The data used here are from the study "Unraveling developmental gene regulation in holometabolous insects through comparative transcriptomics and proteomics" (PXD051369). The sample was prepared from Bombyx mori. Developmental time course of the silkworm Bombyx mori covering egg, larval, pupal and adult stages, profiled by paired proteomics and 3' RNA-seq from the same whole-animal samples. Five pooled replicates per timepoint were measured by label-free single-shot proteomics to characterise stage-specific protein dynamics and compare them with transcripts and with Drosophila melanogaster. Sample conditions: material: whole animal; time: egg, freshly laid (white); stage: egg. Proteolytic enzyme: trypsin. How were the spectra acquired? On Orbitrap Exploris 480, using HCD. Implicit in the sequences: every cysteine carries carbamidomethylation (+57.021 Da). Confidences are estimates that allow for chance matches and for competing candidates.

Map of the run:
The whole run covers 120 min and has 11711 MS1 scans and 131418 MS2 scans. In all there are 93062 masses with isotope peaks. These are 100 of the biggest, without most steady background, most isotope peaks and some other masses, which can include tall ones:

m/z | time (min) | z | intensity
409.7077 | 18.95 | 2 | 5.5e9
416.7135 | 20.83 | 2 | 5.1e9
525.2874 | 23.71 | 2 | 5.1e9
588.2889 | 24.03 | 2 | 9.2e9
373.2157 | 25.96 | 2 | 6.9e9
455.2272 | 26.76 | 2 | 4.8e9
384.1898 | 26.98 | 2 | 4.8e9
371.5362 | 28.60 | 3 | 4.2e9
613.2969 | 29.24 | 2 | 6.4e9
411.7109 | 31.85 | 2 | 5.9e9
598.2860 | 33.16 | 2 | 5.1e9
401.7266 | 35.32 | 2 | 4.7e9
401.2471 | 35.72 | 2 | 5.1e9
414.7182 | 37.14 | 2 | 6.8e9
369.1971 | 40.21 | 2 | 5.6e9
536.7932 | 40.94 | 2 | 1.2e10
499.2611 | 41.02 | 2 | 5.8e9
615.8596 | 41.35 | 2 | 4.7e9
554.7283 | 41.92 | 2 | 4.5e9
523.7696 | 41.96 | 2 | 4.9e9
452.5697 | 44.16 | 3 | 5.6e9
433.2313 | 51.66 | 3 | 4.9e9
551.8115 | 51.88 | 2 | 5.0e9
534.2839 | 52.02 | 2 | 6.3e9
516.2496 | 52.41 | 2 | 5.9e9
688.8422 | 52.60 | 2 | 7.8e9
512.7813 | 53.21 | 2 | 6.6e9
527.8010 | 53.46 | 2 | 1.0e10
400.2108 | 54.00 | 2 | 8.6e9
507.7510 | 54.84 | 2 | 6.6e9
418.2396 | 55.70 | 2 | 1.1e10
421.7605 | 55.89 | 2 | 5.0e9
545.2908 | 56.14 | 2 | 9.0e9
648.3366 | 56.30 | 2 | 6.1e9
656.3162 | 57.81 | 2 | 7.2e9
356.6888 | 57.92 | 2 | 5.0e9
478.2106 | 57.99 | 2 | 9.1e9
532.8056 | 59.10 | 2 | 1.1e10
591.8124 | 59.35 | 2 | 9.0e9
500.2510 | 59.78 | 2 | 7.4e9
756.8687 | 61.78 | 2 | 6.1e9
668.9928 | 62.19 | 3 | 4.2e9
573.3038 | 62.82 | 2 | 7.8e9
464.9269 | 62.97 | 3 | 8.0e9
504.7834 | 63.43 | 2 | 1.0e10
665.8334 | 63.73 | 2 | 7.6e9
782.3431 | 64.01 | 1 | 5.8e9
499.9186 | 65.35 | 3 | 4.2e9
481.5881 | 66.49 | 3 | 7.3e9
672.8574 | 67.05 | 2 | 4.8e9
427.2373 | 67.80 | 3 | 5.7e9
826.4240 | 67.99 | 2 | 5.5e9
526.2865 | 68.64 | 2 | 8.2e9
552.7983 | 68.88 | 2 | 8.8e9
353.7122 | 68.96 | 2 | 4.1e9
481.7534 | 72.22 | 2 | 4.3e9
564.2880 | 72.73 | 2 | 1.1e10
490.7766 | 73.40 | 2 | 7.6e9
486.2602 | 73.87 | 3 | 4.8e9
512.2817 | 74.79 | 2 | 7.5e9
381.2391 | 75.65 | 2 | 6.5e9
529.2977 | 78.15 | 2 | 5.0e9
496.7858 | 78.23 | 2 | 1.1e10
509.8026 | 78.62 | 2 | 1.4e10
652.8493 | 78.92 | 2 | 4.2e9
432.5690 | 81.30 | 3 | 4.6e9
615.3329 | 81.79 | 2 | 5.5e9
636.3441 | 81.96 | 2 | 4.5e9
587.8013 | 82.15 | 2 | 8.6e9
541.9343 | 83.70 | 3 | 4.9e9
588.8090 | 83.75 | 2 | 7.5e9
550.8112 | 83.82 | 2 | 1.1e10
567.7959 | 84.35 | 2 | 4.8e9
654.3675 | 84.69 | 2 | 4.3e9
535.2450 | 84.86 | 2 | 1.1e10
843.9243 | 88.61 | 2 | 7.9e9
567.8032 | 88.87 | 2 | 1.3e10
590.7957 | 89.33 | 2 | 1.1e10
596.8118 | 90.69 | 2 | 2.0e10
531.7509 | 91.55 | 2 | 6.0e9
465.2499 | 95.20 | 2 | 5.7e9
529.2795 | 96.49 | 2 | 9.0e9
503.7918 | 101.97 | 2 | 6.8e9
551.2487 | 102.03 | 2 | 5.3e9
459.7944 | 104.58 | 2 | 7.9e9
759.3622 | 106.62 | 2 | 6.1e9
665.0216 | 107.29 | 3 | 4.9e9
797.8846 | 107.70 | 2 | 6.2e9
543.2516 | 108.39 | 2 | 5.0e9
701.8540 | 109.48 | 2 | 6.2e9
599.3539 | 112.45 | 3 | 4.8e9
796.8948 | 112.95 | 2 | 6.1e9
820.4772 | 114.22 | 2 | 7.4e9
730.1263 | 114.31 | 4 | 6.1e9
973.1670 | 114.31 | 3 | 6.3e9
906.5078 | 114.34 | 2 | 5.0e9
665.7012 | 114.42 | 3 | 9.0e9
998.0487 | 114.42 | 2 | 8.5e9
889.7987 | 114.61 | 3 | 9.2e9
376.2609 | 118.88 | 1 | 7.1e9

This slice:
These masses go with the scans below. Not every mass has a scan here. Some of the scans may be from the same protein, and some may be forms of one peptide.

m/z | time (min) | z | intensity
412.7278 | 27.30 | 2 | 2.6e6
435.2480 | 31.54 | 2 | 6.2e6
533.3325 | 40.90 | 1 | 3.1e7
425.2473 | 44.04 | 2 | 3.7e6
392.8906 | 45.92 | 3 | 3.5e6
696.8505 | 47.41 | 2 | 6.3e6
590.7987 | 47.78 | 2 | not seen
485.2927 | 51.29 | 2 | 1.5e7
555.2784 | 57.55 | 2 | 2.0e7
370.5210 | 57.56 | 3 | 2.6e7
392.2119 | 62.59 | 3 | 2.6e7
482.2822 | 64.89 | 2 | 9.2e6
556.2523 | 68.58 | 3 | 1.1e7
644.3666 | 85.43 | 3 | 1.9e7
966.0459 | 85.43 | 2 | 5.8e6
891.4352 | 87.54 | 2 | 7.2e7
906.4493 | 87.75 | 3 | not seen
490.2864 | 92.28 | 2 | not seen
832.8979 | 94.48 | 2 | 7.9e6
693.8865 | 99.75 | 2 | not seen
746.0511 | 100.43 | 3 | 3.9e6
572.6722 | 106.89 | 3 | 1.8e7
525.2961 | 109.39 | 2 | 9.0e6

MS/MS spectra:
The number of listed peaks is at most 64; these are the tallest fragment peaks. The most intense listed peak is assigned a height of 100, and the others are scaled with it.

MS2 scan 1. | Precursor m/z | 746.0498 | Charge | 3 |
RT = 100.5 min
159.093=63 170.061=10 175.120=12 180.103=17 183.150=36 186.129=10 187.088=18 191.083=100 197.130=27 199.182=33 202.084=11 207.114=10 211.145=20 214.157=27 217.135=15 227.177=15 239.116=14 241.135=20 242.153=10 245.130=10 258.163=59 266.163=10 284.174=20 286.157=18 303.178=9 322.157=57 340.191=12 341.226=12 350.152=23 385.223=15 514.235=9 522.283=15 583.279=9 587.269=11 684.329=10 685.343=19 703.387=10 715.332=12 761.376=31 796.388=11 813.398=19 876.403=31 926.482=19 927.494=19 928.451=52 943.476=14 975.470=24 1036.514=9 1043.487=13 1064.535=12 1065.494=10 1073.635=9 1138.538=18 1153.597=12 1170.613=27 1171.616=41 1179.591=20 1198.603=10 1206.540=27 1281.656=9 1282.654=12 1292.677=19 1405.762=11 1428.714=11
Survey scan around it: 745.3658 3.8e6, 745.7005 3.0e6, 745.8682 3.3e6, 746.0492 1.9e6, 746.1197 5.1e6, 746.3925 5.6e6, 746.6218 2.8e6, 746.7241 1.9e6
Assignments: y10 at 1179.591, y11 +L at 1292.677, y12 +L at 1405.762, y12++ at 703.387, b2 +QL at 242.153, y6-NH3++ at 322.157, b19-H2O++ at 1036.514, a2 at 214.157
Putative peptide: QLSNSSDVLLDTFRPGVMEK
Assignment confidence: 90%
Could also be: none close
Protein: Alpha-methylacyl-CoA racemase (A0A8R2AKG7)

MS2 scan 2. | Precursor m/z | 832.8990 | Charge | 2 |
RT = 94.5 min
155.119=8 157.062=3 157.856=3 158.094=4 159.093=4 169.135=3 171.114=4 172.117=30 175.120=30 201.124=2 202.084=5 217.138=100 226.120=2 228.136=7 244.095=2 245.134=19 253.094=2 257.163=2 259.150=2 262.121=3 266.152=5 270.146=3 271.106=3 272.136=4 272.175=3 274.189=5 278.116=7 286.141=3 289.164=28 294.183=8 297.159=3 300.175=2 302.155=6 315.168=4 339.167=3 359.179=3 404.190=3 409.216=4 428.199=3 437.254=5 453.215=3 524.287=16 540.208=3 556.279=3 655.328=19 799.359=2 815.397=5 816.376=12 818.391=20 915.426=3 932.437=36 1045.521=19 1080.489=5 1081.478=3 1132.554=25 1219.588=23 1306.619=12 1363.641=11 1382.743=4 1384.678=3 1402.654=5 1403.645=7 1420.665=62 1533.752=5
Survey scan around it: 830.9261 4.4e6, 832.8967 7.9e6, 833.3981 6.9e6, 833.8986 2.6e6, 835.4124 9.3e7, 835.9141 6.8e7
Assignments: y1 +R at 175.120, y2 +V at 274.189, y3 +Y at 437.254, y4 +S at 524.287, y5 +M at 655.328, y6 +Y at 818.391, y7 +N at 932.437, y8 +L at 1045.521, y9 +S at 1132.554, y10 +S at 1219.588, y11 +S at 1306.619, y12 +G at 1363.641, y13 +G at 1420.665, y14 +L at 1533.752, b2 +ML at 245.134, b3 +G at 302.155, b4 +G at 359.179, y1-NH3 at 158.094, y2-NH3 at 257.163, y13-H2O at 1402.654, y13-NH3 at 1403.645, b5-H2O at 428.199, a2 at 217.138, internal LG at 171.114, internal SL at 201.124, internal GGS at 202.084, internal LN at 228.136, internal NY at 278.116, internal SLN-H2O at 297.159, internal SLN at 315.168
Putative peptide: MLGGSSSLNYMSYVR
Assignment confidence: 99%
Could also be: none close
Protein: Glucose-methanol-choline oxidoreductase N-terminal domain-containing protein (A0A8R2LYU6)

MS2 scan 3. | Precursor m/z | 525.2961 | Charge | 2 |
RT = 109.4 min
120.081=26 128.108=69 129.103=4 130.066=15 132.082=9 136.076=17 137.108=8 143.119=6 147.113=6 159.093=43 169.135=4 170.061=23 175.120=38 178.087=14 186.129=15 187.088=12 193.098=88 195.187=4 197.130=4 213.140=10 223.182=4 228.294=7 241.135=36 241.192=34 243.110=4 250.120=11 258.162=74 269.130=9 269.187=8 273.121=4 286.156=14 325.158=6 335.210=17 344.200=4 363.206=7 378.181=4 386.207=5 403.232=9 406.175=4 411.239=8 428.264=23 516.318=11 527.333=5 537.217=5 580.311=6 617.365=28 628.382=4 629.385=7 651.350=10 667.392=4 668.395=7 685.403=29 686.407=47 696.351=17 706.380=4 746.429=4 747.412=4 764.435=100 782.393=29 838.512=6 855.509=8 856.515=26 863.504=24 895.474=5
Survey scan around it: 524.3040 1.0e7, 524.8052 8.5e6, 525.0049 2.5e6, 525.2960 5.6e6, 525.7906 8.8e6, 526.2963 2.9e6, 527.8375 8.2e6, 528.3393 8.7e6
Assignments: y1 +R at 175.120, y3 +LD at 403.232, y4 +I at 516.318, y5 +T at 617.365, y6 +F at 764.435, y7 +V at 863.504, b2 +WV at 286.156, y2-NH3 at 273.121, y3-NH3 at 386.207, y6-H2O at 746.429, y6-NH3 at 747.412, a2 at 258.162, Imm-F at 120.081, Imm-W at 159.093
Putative peptide: WVFTILDR
Assignment confidence: 99%
Could also be: none close
Protein: HMG box domain-containing protein (A0A8R2M2N1)

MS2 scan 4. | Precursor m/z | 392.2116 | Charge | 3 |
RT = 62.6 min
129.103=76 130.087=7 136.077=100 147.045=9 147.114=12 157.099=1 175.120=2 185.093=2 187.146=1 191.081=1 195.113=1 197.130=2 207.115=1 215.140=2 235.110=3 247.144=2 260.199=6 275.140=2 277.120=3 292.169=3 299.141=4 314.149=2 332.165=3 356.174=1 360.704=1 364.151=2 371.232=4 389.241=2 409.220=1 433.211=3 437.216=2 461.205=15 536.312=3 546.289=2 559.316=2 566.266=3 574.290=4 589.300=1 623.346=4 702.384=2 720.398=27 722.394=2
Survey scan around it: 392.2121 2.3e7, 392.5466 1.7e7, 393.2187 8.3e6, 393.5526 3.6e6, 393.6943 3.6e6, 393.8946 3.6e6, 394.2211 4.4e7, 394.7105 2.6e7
Assignments: y1 +K at 147.114, y2 +I at 260.199, y3 +E at 389.241, y4 +F at 536.312, y5 +S at 623.346, y6 +P at 720.398, y6++ at 360.704, y1-H2O at 129.103, y1-NH3 at 130.087, y3-H2O at 371.232, y6-H2O at 702.384, b3-H2O at 437.216, a2 at 299.141, internal PS-CO at 157.099, internal PS at 185.093, internal SF-CO at 207.115, internal SF at 235.110, internal FE at 277.120, internal YK at 292.169, internal PSF-H2O at 314.149, internal PSF at 332.165, internal SFE at 364.151, internal PSFE at 461.205, internal PSFEI at 574.290, Imm-Y at 136.077
Putative peptide: YYKPSFEIK
Assignment confidence: 98%
Could also be: none close
Protein: Glucose-methanol-choline oxidoreductase N-terminal domain-containing protein (A0A8R2LYU6)

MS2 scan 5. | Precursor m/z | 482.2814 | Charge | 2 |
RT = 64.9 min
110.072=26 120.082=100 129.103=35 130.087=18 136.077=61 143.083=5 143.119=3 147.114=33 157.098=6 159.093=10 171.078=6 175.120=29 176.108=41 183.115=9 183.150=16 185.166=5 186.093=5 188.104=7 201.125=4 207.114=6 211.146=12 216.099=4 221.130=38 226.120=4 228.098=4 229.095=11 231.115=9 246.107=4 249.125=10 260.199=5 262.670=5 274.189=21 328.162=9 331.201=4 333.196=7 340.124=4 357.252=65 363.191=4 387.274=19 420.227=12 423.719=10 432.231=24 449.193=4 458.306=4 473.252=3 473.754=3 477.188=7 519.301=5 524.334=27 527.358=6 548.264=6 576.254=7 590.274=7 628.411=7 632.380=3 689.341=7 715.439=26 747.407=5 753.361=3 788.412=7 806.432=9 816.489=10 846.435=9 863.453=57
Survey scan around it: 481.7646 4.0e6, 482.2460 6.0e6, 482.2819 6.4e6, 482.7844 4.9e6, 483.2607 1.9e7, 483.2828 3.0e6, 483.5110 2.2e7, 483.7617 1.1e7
Assignments: y1 +K at 147.114, y2 +I at 260.199, y3 +P at 357.252, y5 +GI at 527.358, y6 +T at 628.411, y7 +S at 715.439, y8 +T at 816.489, b2 +FT at 249.125, y1-H2O at 129.103, y1-NH3 at 130.087, b2-H2O at 231.115, a2 at 221.130, Imm-F at 120.082
Putative peptide: FTSTGIPIK
Assignment confidence: 98%
Could also be: none close
Protein: HMG box domain-containing protein (A0A8R2M2N1)

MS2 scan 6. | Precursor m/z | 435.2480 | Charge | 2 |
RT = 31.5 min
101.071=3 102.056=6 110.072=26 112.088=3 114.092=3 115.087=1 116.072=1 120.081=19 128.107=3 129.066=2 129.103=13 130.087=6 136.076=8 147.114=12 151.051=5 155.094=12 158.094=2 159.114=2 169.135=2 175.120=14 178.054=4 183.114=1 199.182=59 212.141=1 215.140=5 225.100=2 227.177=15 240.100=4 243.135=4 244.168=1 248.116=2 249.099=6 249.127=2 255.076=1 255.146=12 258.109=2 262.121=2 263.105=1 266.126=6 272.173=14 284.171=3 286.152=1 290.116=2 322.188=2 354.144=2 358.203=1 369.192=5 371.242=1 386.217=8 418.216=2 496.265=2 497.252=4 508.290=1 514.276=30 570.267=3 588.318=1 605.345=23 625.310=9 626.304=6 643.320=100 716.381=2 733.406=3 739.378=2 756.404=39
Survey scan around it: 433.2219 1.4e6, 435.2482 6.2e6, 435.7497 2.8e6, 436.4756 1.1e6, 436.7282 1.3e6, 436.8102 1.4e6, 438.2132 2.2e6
Assignments: y1 +R at 175.120, y2 +P at 272.173, y3 +N at 386.217, y4 +Q at 514.276, y5 +E at 643.320, y6 +L at 756.404, b2 +LL at 227.177, y1-NH3 at 158.094, y2-NH3 at 255.146, y3-NH3 at 369.192, y4-H2O at 496.265, y4-NH3 at 497.252, y4-NH3++ at 249.127, y5-H2O at 625.310, y6-NH3 at 739.378, a2 at 199.182, internal LE-CO at 215.140, internal EQ-H2O at 240.100, internal LE at 243.135, internal EQ at 258.109, Imm-Q at 101.071, Imm-E at 102.056, Imm-R-NH3 at 112.088
Putative peptide: LLEQNPR
Assignment confidence: 99%
Could also be: none close
Protein: Alpha-methylacyl-CoA racemase (A0A8R2AKG7)

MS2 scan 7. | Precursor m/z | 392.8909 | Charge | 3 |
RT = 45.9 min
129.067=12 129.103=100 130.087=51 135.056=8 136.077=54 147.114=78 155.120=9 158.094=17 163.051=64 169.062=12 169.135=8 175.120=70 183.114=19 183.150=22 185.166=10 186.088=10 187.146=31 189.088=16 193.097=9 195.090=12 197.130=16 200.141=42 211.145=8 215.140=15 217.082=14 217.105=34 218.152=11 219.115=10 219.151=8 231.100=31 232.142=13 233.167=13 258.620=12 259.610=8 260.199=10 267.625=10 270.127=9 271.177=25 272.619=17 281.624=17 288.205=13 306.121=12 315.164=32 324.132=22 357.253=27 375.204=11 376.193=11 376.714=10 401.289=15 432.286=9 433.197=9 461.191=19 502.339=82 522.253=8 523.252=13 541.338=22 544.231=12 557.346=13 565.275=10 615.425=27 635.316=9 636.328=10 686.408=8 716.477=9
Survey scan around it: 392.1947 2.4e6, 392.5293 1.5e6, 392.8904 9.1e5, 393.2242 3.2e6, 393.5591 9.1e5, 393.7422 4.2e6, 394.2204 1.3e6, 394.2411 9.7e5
Assignments: y1 +R at 175.120, y2 +L at 288.205, y3 +I at 401.289, y4 +T at 502.339, y5 +I at 615.425, y6 +T at 716.477, b2 +HG at 195.090, b3 +E at 324.132, b4 +H at 461.191, b4++ at 231.100, b5++ +T at 281.624, y1-NH3 at 158.094, y2-NH3 at 271.177, b3-H2O at 306.121, b5-H2O at 544.231, b5-H2O++ at 272.619, a4 at 433.197
Putative peptide: HGEHTITILR
Assignment confidence: 99%
Could also be: none close
Protein: Alpha-methylacyl-CoA racemase (A0A8R2AKG7)

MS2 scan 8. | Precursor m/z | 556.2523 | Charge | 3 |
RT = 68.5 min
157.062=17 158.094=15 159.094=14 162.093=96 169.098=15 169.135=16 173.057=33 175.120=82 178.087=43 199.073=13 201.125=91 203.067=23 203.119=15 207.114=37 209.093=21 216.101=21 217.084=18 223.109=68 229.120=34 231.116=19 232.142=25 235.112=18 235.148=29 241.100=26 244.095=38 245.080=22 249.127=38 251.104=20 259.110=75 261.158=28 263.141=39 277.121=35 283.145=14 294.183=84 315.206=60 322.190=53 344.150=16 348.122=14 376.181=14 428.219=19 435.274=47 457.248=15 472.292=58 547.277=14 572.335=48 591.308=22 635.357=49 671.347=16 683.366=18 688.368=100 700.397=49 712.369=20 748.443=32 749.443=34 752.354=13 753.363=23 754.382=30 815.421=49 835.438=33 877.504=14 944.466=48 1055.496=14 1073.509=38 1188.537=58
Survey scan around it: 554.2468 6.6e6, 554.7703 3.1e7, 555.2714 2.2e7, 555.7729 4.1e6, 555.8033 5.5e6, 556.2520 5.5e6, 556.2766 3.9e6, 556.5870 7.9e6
Assignments: y1 +R at 175.120, y2 +F at 322.190, y3 +L at 435.274, y4 +H at 572.335, y5 +Q at 700.397, y6 +D at 815.421, y7 +E at 944.466, y8 +E at 1073.509, y9 +D at 1188.537, b2 +YS at 251.104, y1-NH3 at 158.094, y5-NH3 at 683.366, y8-H2O at 1055.496, b3-H2O at 348.122, a2 at 223.109, internal DLD at 344.150
Putative peptide: YSDLDEEDQHLFR
Assignment confidence: 99%
Could also be: none close
Protein: Cuticle protein (101736707, A0A8R1WJW6)

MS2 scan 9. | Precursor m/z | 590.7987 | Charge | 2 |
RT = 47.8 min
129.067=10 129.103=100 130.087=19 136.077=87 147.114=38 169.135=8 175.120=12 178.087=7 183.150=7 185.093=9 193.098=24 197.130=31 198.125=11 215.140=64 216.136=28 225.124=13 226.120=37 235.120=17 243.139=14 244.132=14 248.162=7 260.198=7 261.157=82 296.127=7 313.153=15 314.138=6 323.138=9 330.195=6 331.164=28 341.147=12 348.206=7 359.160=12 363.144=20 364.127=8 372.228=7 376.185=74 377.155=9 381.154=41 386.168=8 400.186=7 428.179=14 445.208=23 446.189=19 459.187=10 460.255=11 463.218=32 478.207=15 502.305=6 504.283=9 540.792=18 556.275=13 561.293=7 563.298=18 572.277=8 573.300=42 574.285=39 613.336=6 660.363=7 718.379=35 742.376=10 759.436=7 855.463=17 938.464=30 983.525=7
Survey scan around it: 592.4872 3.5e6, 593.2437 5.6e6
Assignments: y1 +K at 147.114, y2 +I at 260.198, y4 +NQ at 502.305, y6 +SE at 718.379, y8 +GY at 938.464, b2 +EI at 243.139, b4 +GY at 463.218, y1-H2O at 129.103, y1-NH3 at 130.087, y5-H2O at 613.336, b2-H2O at 225.124, b4-H2O at 445.208, a2 at 215.140, internal SENQ at 459.187, Imm-Y at 136.077
Putative peptide: EIGYSENQIK
Assignment confidence: 99%
Could also be: none close
Protein: Alpha-methylacyl-CoA racemase (A0A8R2AKG7)

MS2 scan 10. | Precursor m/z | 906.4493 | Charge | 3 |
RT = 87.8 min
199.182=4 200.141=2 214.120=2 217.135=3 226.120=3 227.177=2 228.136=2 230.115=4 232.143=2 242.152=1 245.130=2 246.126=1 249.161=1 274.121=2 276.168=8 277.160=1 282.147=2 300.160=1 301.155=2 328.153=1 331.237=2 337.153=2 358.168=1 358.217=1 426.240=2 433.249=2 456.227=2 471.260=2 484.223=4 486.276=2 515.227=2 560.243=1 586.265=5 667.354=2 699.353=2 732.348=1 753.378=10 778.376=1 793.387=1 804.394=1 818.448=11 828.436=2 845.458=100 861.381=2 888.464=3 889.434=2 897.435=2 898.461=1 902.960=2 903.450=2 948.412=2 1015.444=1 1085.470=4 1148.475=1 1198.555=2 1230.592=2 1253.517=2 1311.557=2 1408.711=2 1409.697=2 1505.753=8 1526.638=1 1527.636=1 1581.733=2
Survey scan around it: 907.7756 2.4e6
Assignments: y2 +TR at 276.168, y7 at 861.381, y8 +S at 948.412, y9 +H at 1085.470, y10 +I at 1198.555, y12 +PL at 1408.711, y13 +P at 1505.753, y13++ at 753.378, y16++ +PTT at 902.960, b5 at 471.260, b3-H2O at 226.120, b7-H2O at 667.354
Putative peptide: GSVNLVDNNPTTPPLIHSGYYSDTR
Assignment confidence: 90%
Could also be: none close
Protein: Glucose-methanol-choline oxidoreductase N-terminal domain-containing protein (A0A8R2LYU6)

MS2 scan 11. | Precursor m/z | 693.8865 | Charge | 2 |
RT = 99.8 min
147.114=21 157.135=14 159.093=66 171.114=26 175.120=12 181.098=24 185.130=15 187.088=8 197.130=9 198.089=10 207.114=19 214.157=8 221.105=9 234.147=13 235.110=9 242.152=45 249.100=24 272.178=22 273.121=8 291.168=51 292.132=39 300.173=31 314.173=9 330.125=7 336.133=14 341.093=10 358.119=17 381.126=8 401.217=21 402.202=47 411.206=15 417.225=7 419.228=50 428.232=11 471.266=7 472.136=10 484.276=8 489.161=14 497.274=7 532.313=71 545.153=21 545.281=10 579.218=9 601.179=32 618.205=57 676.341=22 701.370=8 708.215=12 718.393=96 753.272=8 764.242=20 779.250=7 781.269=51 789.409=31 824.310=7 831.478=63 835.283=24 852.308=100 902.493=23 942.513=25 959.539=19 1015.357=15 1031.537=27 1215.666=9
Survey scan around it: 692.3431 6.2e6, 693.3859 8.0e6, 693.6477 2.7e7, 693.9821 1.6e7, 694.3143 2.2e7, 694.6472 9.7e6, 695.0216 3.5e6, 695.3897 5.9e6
Assignments: y1 +R at 175.120, y3 +NQ at 417.225, y4 +Q at 545.281, y6 +LM at 789.409, y7 +I at 902.493, y8 +E at 1031.537, y10 +AL at 1215.666, b2 +AV at 171.114, b3 +A at 242.152, b5 +LE at 484.276, a3 at 214.157
Putative peptide: AVALEILMQNQR as its M+1 isotope
Assignment confidence: 90%
Could also be: none close
Protein: Glucose-methanol-choline oxidoreductase N-terminal domain-containing protein (A0A8R2LYU6)

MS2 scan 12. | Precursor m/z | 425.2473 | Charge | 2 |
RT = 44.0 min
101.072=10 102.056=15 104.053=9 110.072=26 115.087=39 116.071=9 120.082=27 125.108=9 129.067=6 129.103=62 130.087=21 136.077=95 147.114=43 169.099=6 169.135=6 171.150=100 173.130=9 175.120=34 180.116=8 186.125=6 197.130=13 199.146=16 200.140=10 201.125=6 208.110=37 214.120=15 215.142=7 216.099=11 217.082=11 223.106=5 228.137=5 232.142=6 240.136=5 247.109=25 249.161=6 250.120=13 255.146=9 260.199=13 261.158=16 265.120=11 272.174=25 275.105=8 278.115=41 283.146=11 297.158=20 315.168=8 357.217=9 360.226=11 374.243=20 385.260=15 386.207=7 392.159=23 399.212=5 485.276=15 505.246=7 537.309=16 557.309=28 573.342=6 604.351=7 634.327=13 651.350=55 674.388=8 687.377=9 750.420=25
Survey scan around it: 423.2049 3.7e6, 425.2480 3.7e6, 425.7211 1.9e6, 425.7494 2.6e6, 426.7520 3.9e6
Assignments: y1 +K at 147.114, y2 +L at 260.199, y3 +N at 374.243, y4 +Y at 537.309, y5 +N at 651.350, y6 +V at 750.420, b2 +VV at 199.146, y1-H2O at 129.103, y1-NH3 at 130.087, y3-NH3 at 357.217, y5-NH3 at 634.327, a2 at 171.150, internal NYN at 392.159, internal NYNL at 505.246, Imm-Y at 136.077
Putative peptide: VVNYNLK
Assignment confidence: 99%
Could also be: none close
Protein: Glucose-methanol-choline oxidoreductase N-terminal domain-containing protein (A0A8R2LYU6)

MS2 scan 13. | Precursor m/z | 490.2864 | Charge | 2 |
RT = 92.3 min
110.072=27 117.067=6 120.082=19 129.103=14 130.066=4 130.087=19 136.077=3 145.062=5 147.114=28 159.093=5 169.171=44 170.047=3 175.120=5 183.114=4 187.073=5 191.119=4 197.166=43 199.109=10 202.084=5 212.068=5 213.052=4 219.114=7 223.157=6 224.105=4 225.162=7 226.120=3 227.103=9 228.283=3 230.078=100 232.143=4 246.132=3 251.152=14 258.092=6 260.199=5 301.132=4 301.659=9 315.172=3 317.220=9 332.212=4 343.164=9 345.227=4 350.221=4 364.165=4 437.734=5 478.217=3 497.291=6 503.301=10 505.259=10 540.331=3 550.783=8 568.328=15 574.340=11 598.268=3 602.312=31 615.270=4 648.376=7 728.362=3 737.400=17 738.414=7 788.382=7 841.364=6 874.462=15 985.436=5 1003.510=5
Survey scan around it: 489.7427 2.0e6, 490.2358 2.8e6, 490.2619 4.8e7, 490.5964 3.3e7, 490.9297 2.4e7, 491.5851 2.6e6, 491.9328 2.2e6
Assignments: no ion series assigned
Putative peptide: not identified

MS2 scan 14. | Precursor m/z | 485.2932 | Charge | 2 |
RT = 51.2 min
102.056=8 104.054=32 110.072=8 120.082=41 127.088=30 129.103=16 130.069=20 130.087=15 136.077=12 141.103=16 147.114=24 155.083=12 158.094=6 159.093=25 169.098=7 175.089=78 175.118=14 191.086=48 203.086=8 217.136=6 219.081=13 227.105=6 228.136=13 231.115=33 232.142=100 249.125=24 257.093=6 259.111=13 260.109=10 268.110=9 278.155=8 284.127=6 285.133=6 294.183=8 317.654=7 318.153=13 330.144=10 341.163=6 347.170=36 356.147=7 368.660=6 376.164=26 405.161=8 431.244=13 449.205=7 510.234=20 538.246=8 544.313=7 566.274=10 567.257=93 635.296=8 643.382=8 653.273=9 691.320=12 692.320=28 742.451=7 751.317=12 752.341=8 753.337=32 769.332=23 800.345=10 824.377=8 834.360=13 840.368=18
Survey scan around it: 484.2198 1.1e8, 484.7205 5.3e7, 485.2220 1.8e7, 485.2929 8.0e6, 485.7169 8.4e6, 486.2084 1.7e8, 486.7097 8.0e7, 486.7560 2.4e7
Assignments: y1 +K at 147.114, y5 at 544.313, y6 +V at 643.382, y7 +V at 742.451, b2 +IN at 228.136, y1-H2O at 129.103, y1-NH3 at 130.087
Putative peptide: INVVVNSPK
Assignment confidence: 90%
Could also be: none close
Protein: Glucose-methanol-choline oxidoreductase N-terminal domain-containing protein (A0A8R2LYU6)

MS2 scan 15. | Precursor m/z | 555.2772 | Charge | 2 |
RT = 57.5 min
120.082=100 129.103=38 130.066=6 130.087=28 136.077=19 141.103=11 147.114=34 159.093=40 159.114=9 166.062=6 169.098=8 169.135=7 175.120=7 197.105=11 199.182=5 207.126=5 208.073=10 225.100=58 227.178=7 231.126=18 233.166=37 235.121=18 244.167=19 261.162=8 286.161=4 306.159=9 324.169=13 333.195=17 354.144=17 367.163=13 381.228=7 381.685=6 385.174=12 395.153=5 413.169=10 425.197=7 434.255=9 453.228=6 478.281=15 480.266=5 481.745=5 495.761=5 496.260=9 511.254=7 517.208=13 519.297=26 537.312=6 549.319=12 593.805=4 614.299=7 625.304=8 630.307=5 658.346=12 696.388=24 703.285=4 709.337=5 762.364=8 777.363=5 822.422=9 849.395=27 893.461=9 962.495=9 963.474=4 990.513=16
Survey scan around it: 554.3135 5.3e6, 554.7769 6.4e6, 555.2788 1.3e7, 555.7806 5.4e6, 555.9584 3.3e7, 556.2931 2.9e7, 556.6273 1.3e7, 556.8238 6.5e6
Assignments: y1 +K at 147.114, y2 +W at 333.195, y3 +Y at 496.260, y4 +E at 625.304, y5 +H at 762.364, y5++ at 381.685, y6 +S at 849.395, y6++ at 425.197, y7++ +L at 481.745, b2 +FL at 261.162, b5 +SHE at 614.299, b6 +Y at 777.363, y1-H2O at 129.103, y1-NH3 at 130.087, a2 at 233.166, internal SHE at 354.144, internal SHEY at 517.208, Imm-F at 120.082, Imm-Y at 136.077, Imm-W at 159.093
Putative peptide: FLSHEYWK
Assignment confidence: 99%
Could also be: none close
Protein: Glucose-methanol-choline oxidoreductase N-terminal domain-containing protein (A0A8R2LYU6)
Probable co-eluting peptide: SHVSKHPALNDFWK (3+), giving b2 at 225.100, b3 at 324.169, y3 at 480.266, y5 at 709.337, y6 at 822.422, y7 at 893.461, y8 at 990.513

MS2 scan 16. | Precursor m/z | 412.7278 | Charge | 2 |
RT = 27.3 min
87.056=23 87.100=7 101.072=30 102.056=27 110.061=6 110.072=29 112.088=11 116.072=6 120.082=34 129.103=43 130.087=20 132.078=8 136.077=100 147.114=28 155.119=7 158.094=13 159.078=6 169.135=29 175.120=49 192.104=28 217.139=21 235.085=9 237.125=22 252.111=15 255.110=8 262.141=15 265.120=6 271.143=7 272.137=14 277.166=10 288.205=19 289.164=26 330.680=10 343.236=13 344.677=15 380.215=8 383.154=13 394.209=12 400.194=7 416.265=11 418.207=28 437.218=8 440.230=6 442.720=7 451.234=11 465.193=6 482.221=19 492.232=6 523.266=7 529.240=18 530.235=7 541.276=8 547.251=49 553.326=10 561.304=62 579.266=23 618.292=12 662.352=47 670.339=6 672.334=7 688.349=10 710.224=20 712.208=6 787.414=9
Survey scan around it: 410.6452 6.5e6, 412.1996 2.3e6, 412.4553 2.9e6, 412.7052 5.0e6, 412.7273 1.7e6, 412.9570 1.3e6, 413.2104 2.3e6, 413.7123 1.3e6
Assignments: y1 +K at 147.114, y3 +PV at 343.236, b2 +NH at 252.111, b3 +M at 383.154, b4 +V at 482.221, y1-H2O at 129.103, y1-NH3 at 130.087, b2-NH3 at 235.085, b4-NH3 at 465.193, a1 at 87.056, Imm-H at 110.072
Putative peptide: NHMVPVK
Assignment confidence: 95%
Could also be: none close
Protein: Cuticle protein (101736707, A0A8R1WJW6)

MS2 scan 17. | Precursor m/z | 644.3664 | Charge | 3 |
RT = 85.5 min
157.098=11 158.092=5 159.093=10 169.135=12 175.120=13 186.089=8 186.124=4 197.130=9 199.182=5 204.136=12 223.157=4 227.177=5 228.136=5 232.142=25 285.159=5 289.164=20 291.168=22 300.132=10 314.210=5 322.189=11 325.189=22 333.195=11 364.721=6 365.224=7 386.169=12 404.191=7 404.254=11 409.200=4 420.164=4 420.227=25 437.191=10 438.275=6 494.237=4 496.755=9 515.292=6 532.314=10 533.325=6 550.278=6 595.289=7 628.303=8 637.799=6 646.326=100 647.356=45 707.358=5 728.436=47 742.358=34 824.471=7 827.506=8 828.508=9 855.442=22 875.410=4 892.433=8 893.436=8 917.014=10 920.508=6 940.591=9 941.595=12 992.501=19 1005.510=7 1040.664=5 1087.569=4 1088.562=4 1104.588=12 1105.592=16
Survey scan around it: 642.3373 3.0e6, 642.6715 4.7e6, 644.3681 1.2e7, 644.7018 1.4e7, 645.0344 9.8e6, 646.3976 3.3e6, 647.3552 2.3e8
Assignments: y2 +GK at 204.136, y3 +S at 291.168, y4 +I at 404.254, y5 +Q at 532.314, y7 +PV at 728.436, y7++ at 364.721, y8 +V at 827.506, y9 +L at 940.591, b2 +VG at 157.098, b3 +Q at 285.159, b8 at 892.433, b10 +VL at 1104.588, y2-H2O at 186.124, y5-NH3 at 515.292, b8-NH3 at 875.410, b10-NH3 at 1087.569, internal GQN at 300.132, internal PVQ at 325.189, internal PVQI at 438.275, internal LQDH at 494.237, y8 M+1 at 828.508, b8 M+1 at 893.436, b10 M+1 at 1105.592
Putative peptide: VGQNLQDHVLVPVQISGK
Assignment confidence: 99%
Could also be: none close
Protein: Glucose-methanol-choline oxidoreductase N-terminal domain-containing protein (A0A8R2LYU6)

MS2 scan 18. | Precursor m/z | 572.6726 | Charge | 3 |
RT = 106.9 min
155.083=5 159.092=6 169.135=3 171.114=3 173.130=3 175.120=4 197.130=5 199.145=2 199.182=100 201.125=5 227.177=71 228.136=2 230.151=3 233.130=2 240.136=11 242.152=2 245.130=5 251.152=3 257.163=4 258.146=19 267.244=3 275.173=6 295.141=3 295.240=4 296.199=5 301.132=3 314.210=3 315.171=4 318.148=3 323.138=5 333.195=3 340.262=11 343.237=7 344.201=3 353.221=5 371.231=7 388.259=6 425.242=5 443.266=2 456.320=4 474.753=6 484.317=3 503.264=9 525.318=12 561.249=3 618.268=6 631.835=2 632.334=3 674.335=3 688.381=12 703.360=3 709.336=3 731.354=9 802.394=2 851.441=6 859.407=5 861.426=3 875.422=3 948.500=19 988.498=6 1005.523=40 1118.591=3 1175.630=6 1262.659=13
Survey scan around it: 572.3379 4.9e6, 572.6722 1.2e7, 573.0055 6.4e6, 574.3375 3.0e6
Assignments: y2 +QK at 275.173, y3 +L at 388.259, y4 +H at 525.318, y5 +Y at 688.381, y6 +Y at 851.441, y7 +P at 948.500, y7++ at 474.753, y8 +G at 1005.523, y8++ at 503.264, y10 +GI at 1175.630, y11 +S at 1262.659, y11++ at 631.835, b2 +LL at 227.177, b3 +L at 340.262, y2-H2O at 257.163, y2-NH3 at 258.146, y3-NH3 at 371.231, y8-NH3 at 988.498, a2 at 199.182, internal GP at 155.083, internal GI at 171.114, internal LS-CO at 173.130, internal LS at 201.125, internal GIG at 228.136, internal LQ at 242.152, internal HL at 251.152, internal LLS-H2O at 296.199, internal YH at 301.132, internal LLS at 314.210, internal SGIG at 315.171, internal GPY at 318.148, internal PYYH at 561.249, internal PYYHL at 674.335, internal PYYHLQ at 802.394, y11++ M+1 at 632.334
Putative peptide: LLLLSGIGPYYHLQK as its M+1 isotope
Assignment confidence: 99%
Could also be: none close
Protein: Glucose-methanol-choline oxidoreductase N-terminal domain-containing protein (A0A8R2LYU6)

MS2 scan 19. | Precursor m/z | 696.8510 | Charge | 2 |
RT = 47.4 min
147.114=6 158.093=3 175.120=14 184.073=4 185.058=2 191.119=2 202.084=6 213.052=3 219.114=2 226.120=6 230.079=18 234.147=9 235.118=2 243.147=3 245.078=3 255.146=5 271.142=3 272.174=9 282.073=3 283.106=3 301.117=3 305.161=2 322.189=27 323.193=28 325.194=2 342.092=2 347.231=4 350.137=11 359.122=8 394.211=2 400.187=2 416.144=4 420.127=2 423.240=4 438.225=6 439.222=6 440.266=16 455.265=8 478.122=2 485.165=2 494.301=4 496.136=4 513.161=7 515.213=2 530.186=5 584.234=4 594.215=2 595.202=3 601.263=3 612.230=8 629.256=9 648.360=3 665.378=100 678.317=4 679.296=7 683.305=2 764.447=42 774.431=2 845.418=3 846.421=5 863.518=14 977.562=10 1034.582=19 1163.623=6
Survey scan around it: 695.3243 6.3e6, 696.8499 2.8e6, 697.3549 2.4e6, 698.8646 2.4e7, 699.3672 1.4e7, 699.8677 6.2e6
Assignments: y1 +R at 175.120, y2 +P at 272.174, y4 +PA at 440.266, y6 +PQ at 665.378, y7 +V at 764.447, y8 +V at 863.518, y9 +N at 977.562, y10 +G at 1034.582, y11 +E at 1163.623, b2 +ND at 230.079, b3 +E at 359.122, b4 +G at 416.144, b5 +N at 530.186, b6 +V at 629.256, y1-NH3 at 158.093, y2-NH3 at 255.146, y4-NH3 at 423.240, b2-NH3 at 213.052, b3-NH3 at 342.092, b5-NH3 at 513.161, b6-NH3 at 612.230, a2 at 202.084, a6 at 601.263, internal PQ at 226.120, internal DE at 245.078, internal GNV at 271.142, internal EGN-H2O at 283.106, internal EGN at 301.117, internal PQPA at 394.211, internal EGNV at 400.187
Putative peptide: NDEGNVVPQPAPR
Assignment confidence: 99%
Could also be: none close
Protein: Alpha-methylacyl-CoA racemase (A0A8R2AKG7)

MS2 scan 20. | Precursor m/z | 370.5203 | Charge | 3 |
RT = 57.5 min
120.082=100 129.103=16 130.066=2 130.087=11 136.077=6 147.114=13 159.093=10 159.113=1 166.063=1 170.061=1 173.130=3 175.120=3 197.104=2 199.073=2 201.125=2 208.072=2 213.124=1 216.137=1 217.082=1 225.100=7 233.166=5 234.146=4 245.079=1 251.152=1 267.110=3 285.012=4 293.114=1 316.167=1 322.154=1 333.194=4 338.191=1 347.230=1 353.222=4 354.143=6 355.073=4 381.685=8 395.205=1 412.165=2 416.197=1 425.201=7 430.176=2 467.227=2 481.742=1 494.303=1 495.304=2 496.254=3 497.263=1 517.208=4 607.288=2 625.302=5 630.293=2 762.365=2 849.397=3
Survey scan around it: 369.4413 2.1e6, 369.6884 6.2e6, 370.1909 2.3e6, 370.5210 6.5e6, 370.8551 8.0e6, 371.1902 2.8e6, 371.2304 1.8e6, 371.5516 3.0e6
Same neutral mass as scan 15, in a different charge state and at about the same time. The peaks in common include scan 15's y2, y3, y4, y5, y5++, y6, y6++ and y7++.
Assignments: y1 +K at 147.114, y2 +W at 333.194, y3 +Y at 496.254, y4 +E at 625.302, y5 +H at 762.365, y5++ at 381.685, y6 +S at 849.397, y6++ at 425.201, y7++ +L at 481.742, y1-H2O at 129.103, y1-NH3 at 130.087, y2-NH3 at 316.167, y4-H2O at 607.288, y6-H2O++ at 416.197, a2 at 233.166, internal LS-CO at 173.130, internal SH-CO at 197.104, internal LS at 201.125, internal SH at 225.100, internal HE at 267.110, internal EY at 293.114, internal SHE at 354.143, internal HEY-H2O at 412.165, internal HEY at 430.176, internal LSHE at 467.227, internal SHEY at 517.208, Imm-F at 120.082, Imm-Y at 136.077, Imm-W at 159.093
Putative peptide: FLSHEYWK
Assignment confidence: 99%
Could also be: none close
Protein: Glucose-methanol-choline oxidoreductase N-terminal domain-containing protein (A0A8R2LYU6)

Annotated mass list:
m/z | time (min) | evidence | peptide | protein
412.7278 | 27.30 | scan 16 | NHMVPVK | Cuticle protein (A0A8R1WJW6)
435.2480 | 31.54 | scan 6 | LLEQNPR | Alpha-methylacyl-CoA racemase (A0A8R2AKG7)
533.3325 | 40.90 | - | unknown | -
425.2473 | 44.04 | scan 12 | VVNYNLK | Glucose-methanol-choline oxidoreductase N-terminal domain-containing protein (A0A8R2LYU6)
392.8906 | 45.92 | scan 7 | HGEHTITILR | Alpha-methylacyl-CoA racemase (A0A8R2AKG7)
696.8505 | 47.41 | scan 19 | NDEGNVVPQPAPR | Alpha-methylacyl-CoA racemase (A0A8R2AKG7)
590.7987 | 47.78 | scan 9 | EIGYSENQIK | Alpha-methylacyl-CoA racemase (A0A8R2AKG7)
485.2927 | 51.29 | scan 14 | INVVVNSPK | Glucose-methanol-choline oxidoreductase N-terminal domain-containing protein (A0A8R2LYU6)
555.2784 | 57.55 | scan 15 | FLSHEYWK | Glucose-methanol-choline oxidoreductase N-terminal domain-containing protein (A0A8R2LYU6)
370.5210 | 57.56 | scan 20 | FLSHEYWK | Glucose-methanol-choline oxidoreductase N-terminal domain-containing protein (A0A8R2LYU6)
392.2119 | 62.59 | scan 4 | YYKPSFEIK | Glucose-methanol-choline oxidoreductase N-terminal domain-containing protein (A0A8R2LYU6)
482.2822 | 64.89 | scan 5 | FTSTGIPIK | HMG box domain-containing protein (A0A8R2M2N1)
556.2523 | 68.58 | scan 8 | YSDLDEEDQHLFR | Cuticle protein (A0A8R1WJW6)
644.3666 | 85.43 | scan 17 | VGQNLQDHVLVPVQISGK | Glucose-methanol-choline oxidoreductase N-terminal domain-containing protein (A0A8R2LYU6)
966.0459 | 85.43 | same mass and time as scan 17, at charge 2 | VGQNLQDHVLVPVQISGK | Glucose-methanol-choline oxidoreductase N-terminal domain-containing protein (A0A8R2LYU6)
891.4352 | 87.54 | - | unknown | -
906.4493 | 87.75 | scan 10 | GSVNLVDNNPTTPPLIHSGYYSDTR | Glucose-methanol-choline oxidoreductase N-terminal domain-containing protein (A0A8R2LYU6)
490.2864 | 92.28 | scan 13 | unknown | -
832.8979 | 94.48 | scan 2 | MLGGSSSLNYMSYVR | Glucose-methanol-choline oxidoreductase N-terminal domain-containing protein (A0A8R2LYU6)
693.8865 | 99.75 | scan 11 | AVALEILMQNQR as its M+1 isotope | Glucose-methanol-choline oxidoreductase N-terminal domain-containing protein (A0A8R2LYU6)
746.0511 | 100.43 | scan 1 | QLSNSSDVLLDTFRPGVMEK | Alpha-methylacyl-CoA racemase (A0A8R2AKG7)
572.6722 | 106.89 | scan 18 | LLLLSGIGPYYHLQK as its M+1 isotope | Glucose-methanol-choline oxidoreductase N-terminal domain-containing protein (A0A8R2LYU6)
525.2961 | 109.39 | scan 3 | WVFTILDR | HMG box domain-containing protein (A0A8R2M2N1)

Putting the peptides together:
- Scans 1, 6, 7, 9 and 19: 5 peptides of Alpha-methylacyl-CoA racemase (A0A8R2AKG7). These scans cover residues 67-86, 94-100, 314-326 and 343-362 of its 378 residues.
- Scans 2, 4, 10, 11, 12, 14, 15, 17, 18 and 20: 9 peptides of Glucose-methanol-choline oxidoreductase N-terminal domain-containing protein (A0A8R2LYU6). These scans cover residues 38-46, 132-146, 282-293, 315-329, 332-358, 452-476, 504-510 and 517-524 of its 599 residues.
- Scans 3 and 5: 2 peptides of HMG box domain-containing protein (A0A8R2M2N1). These scans cover residues 72-80 and 310-317 of its 440 residues.
- Scans 8 and 16: 2 peptides of Cuticle protein (101736707, A0A8R1WJW6). These scans cover residues 23-35 and 99-105 of its 149 residues.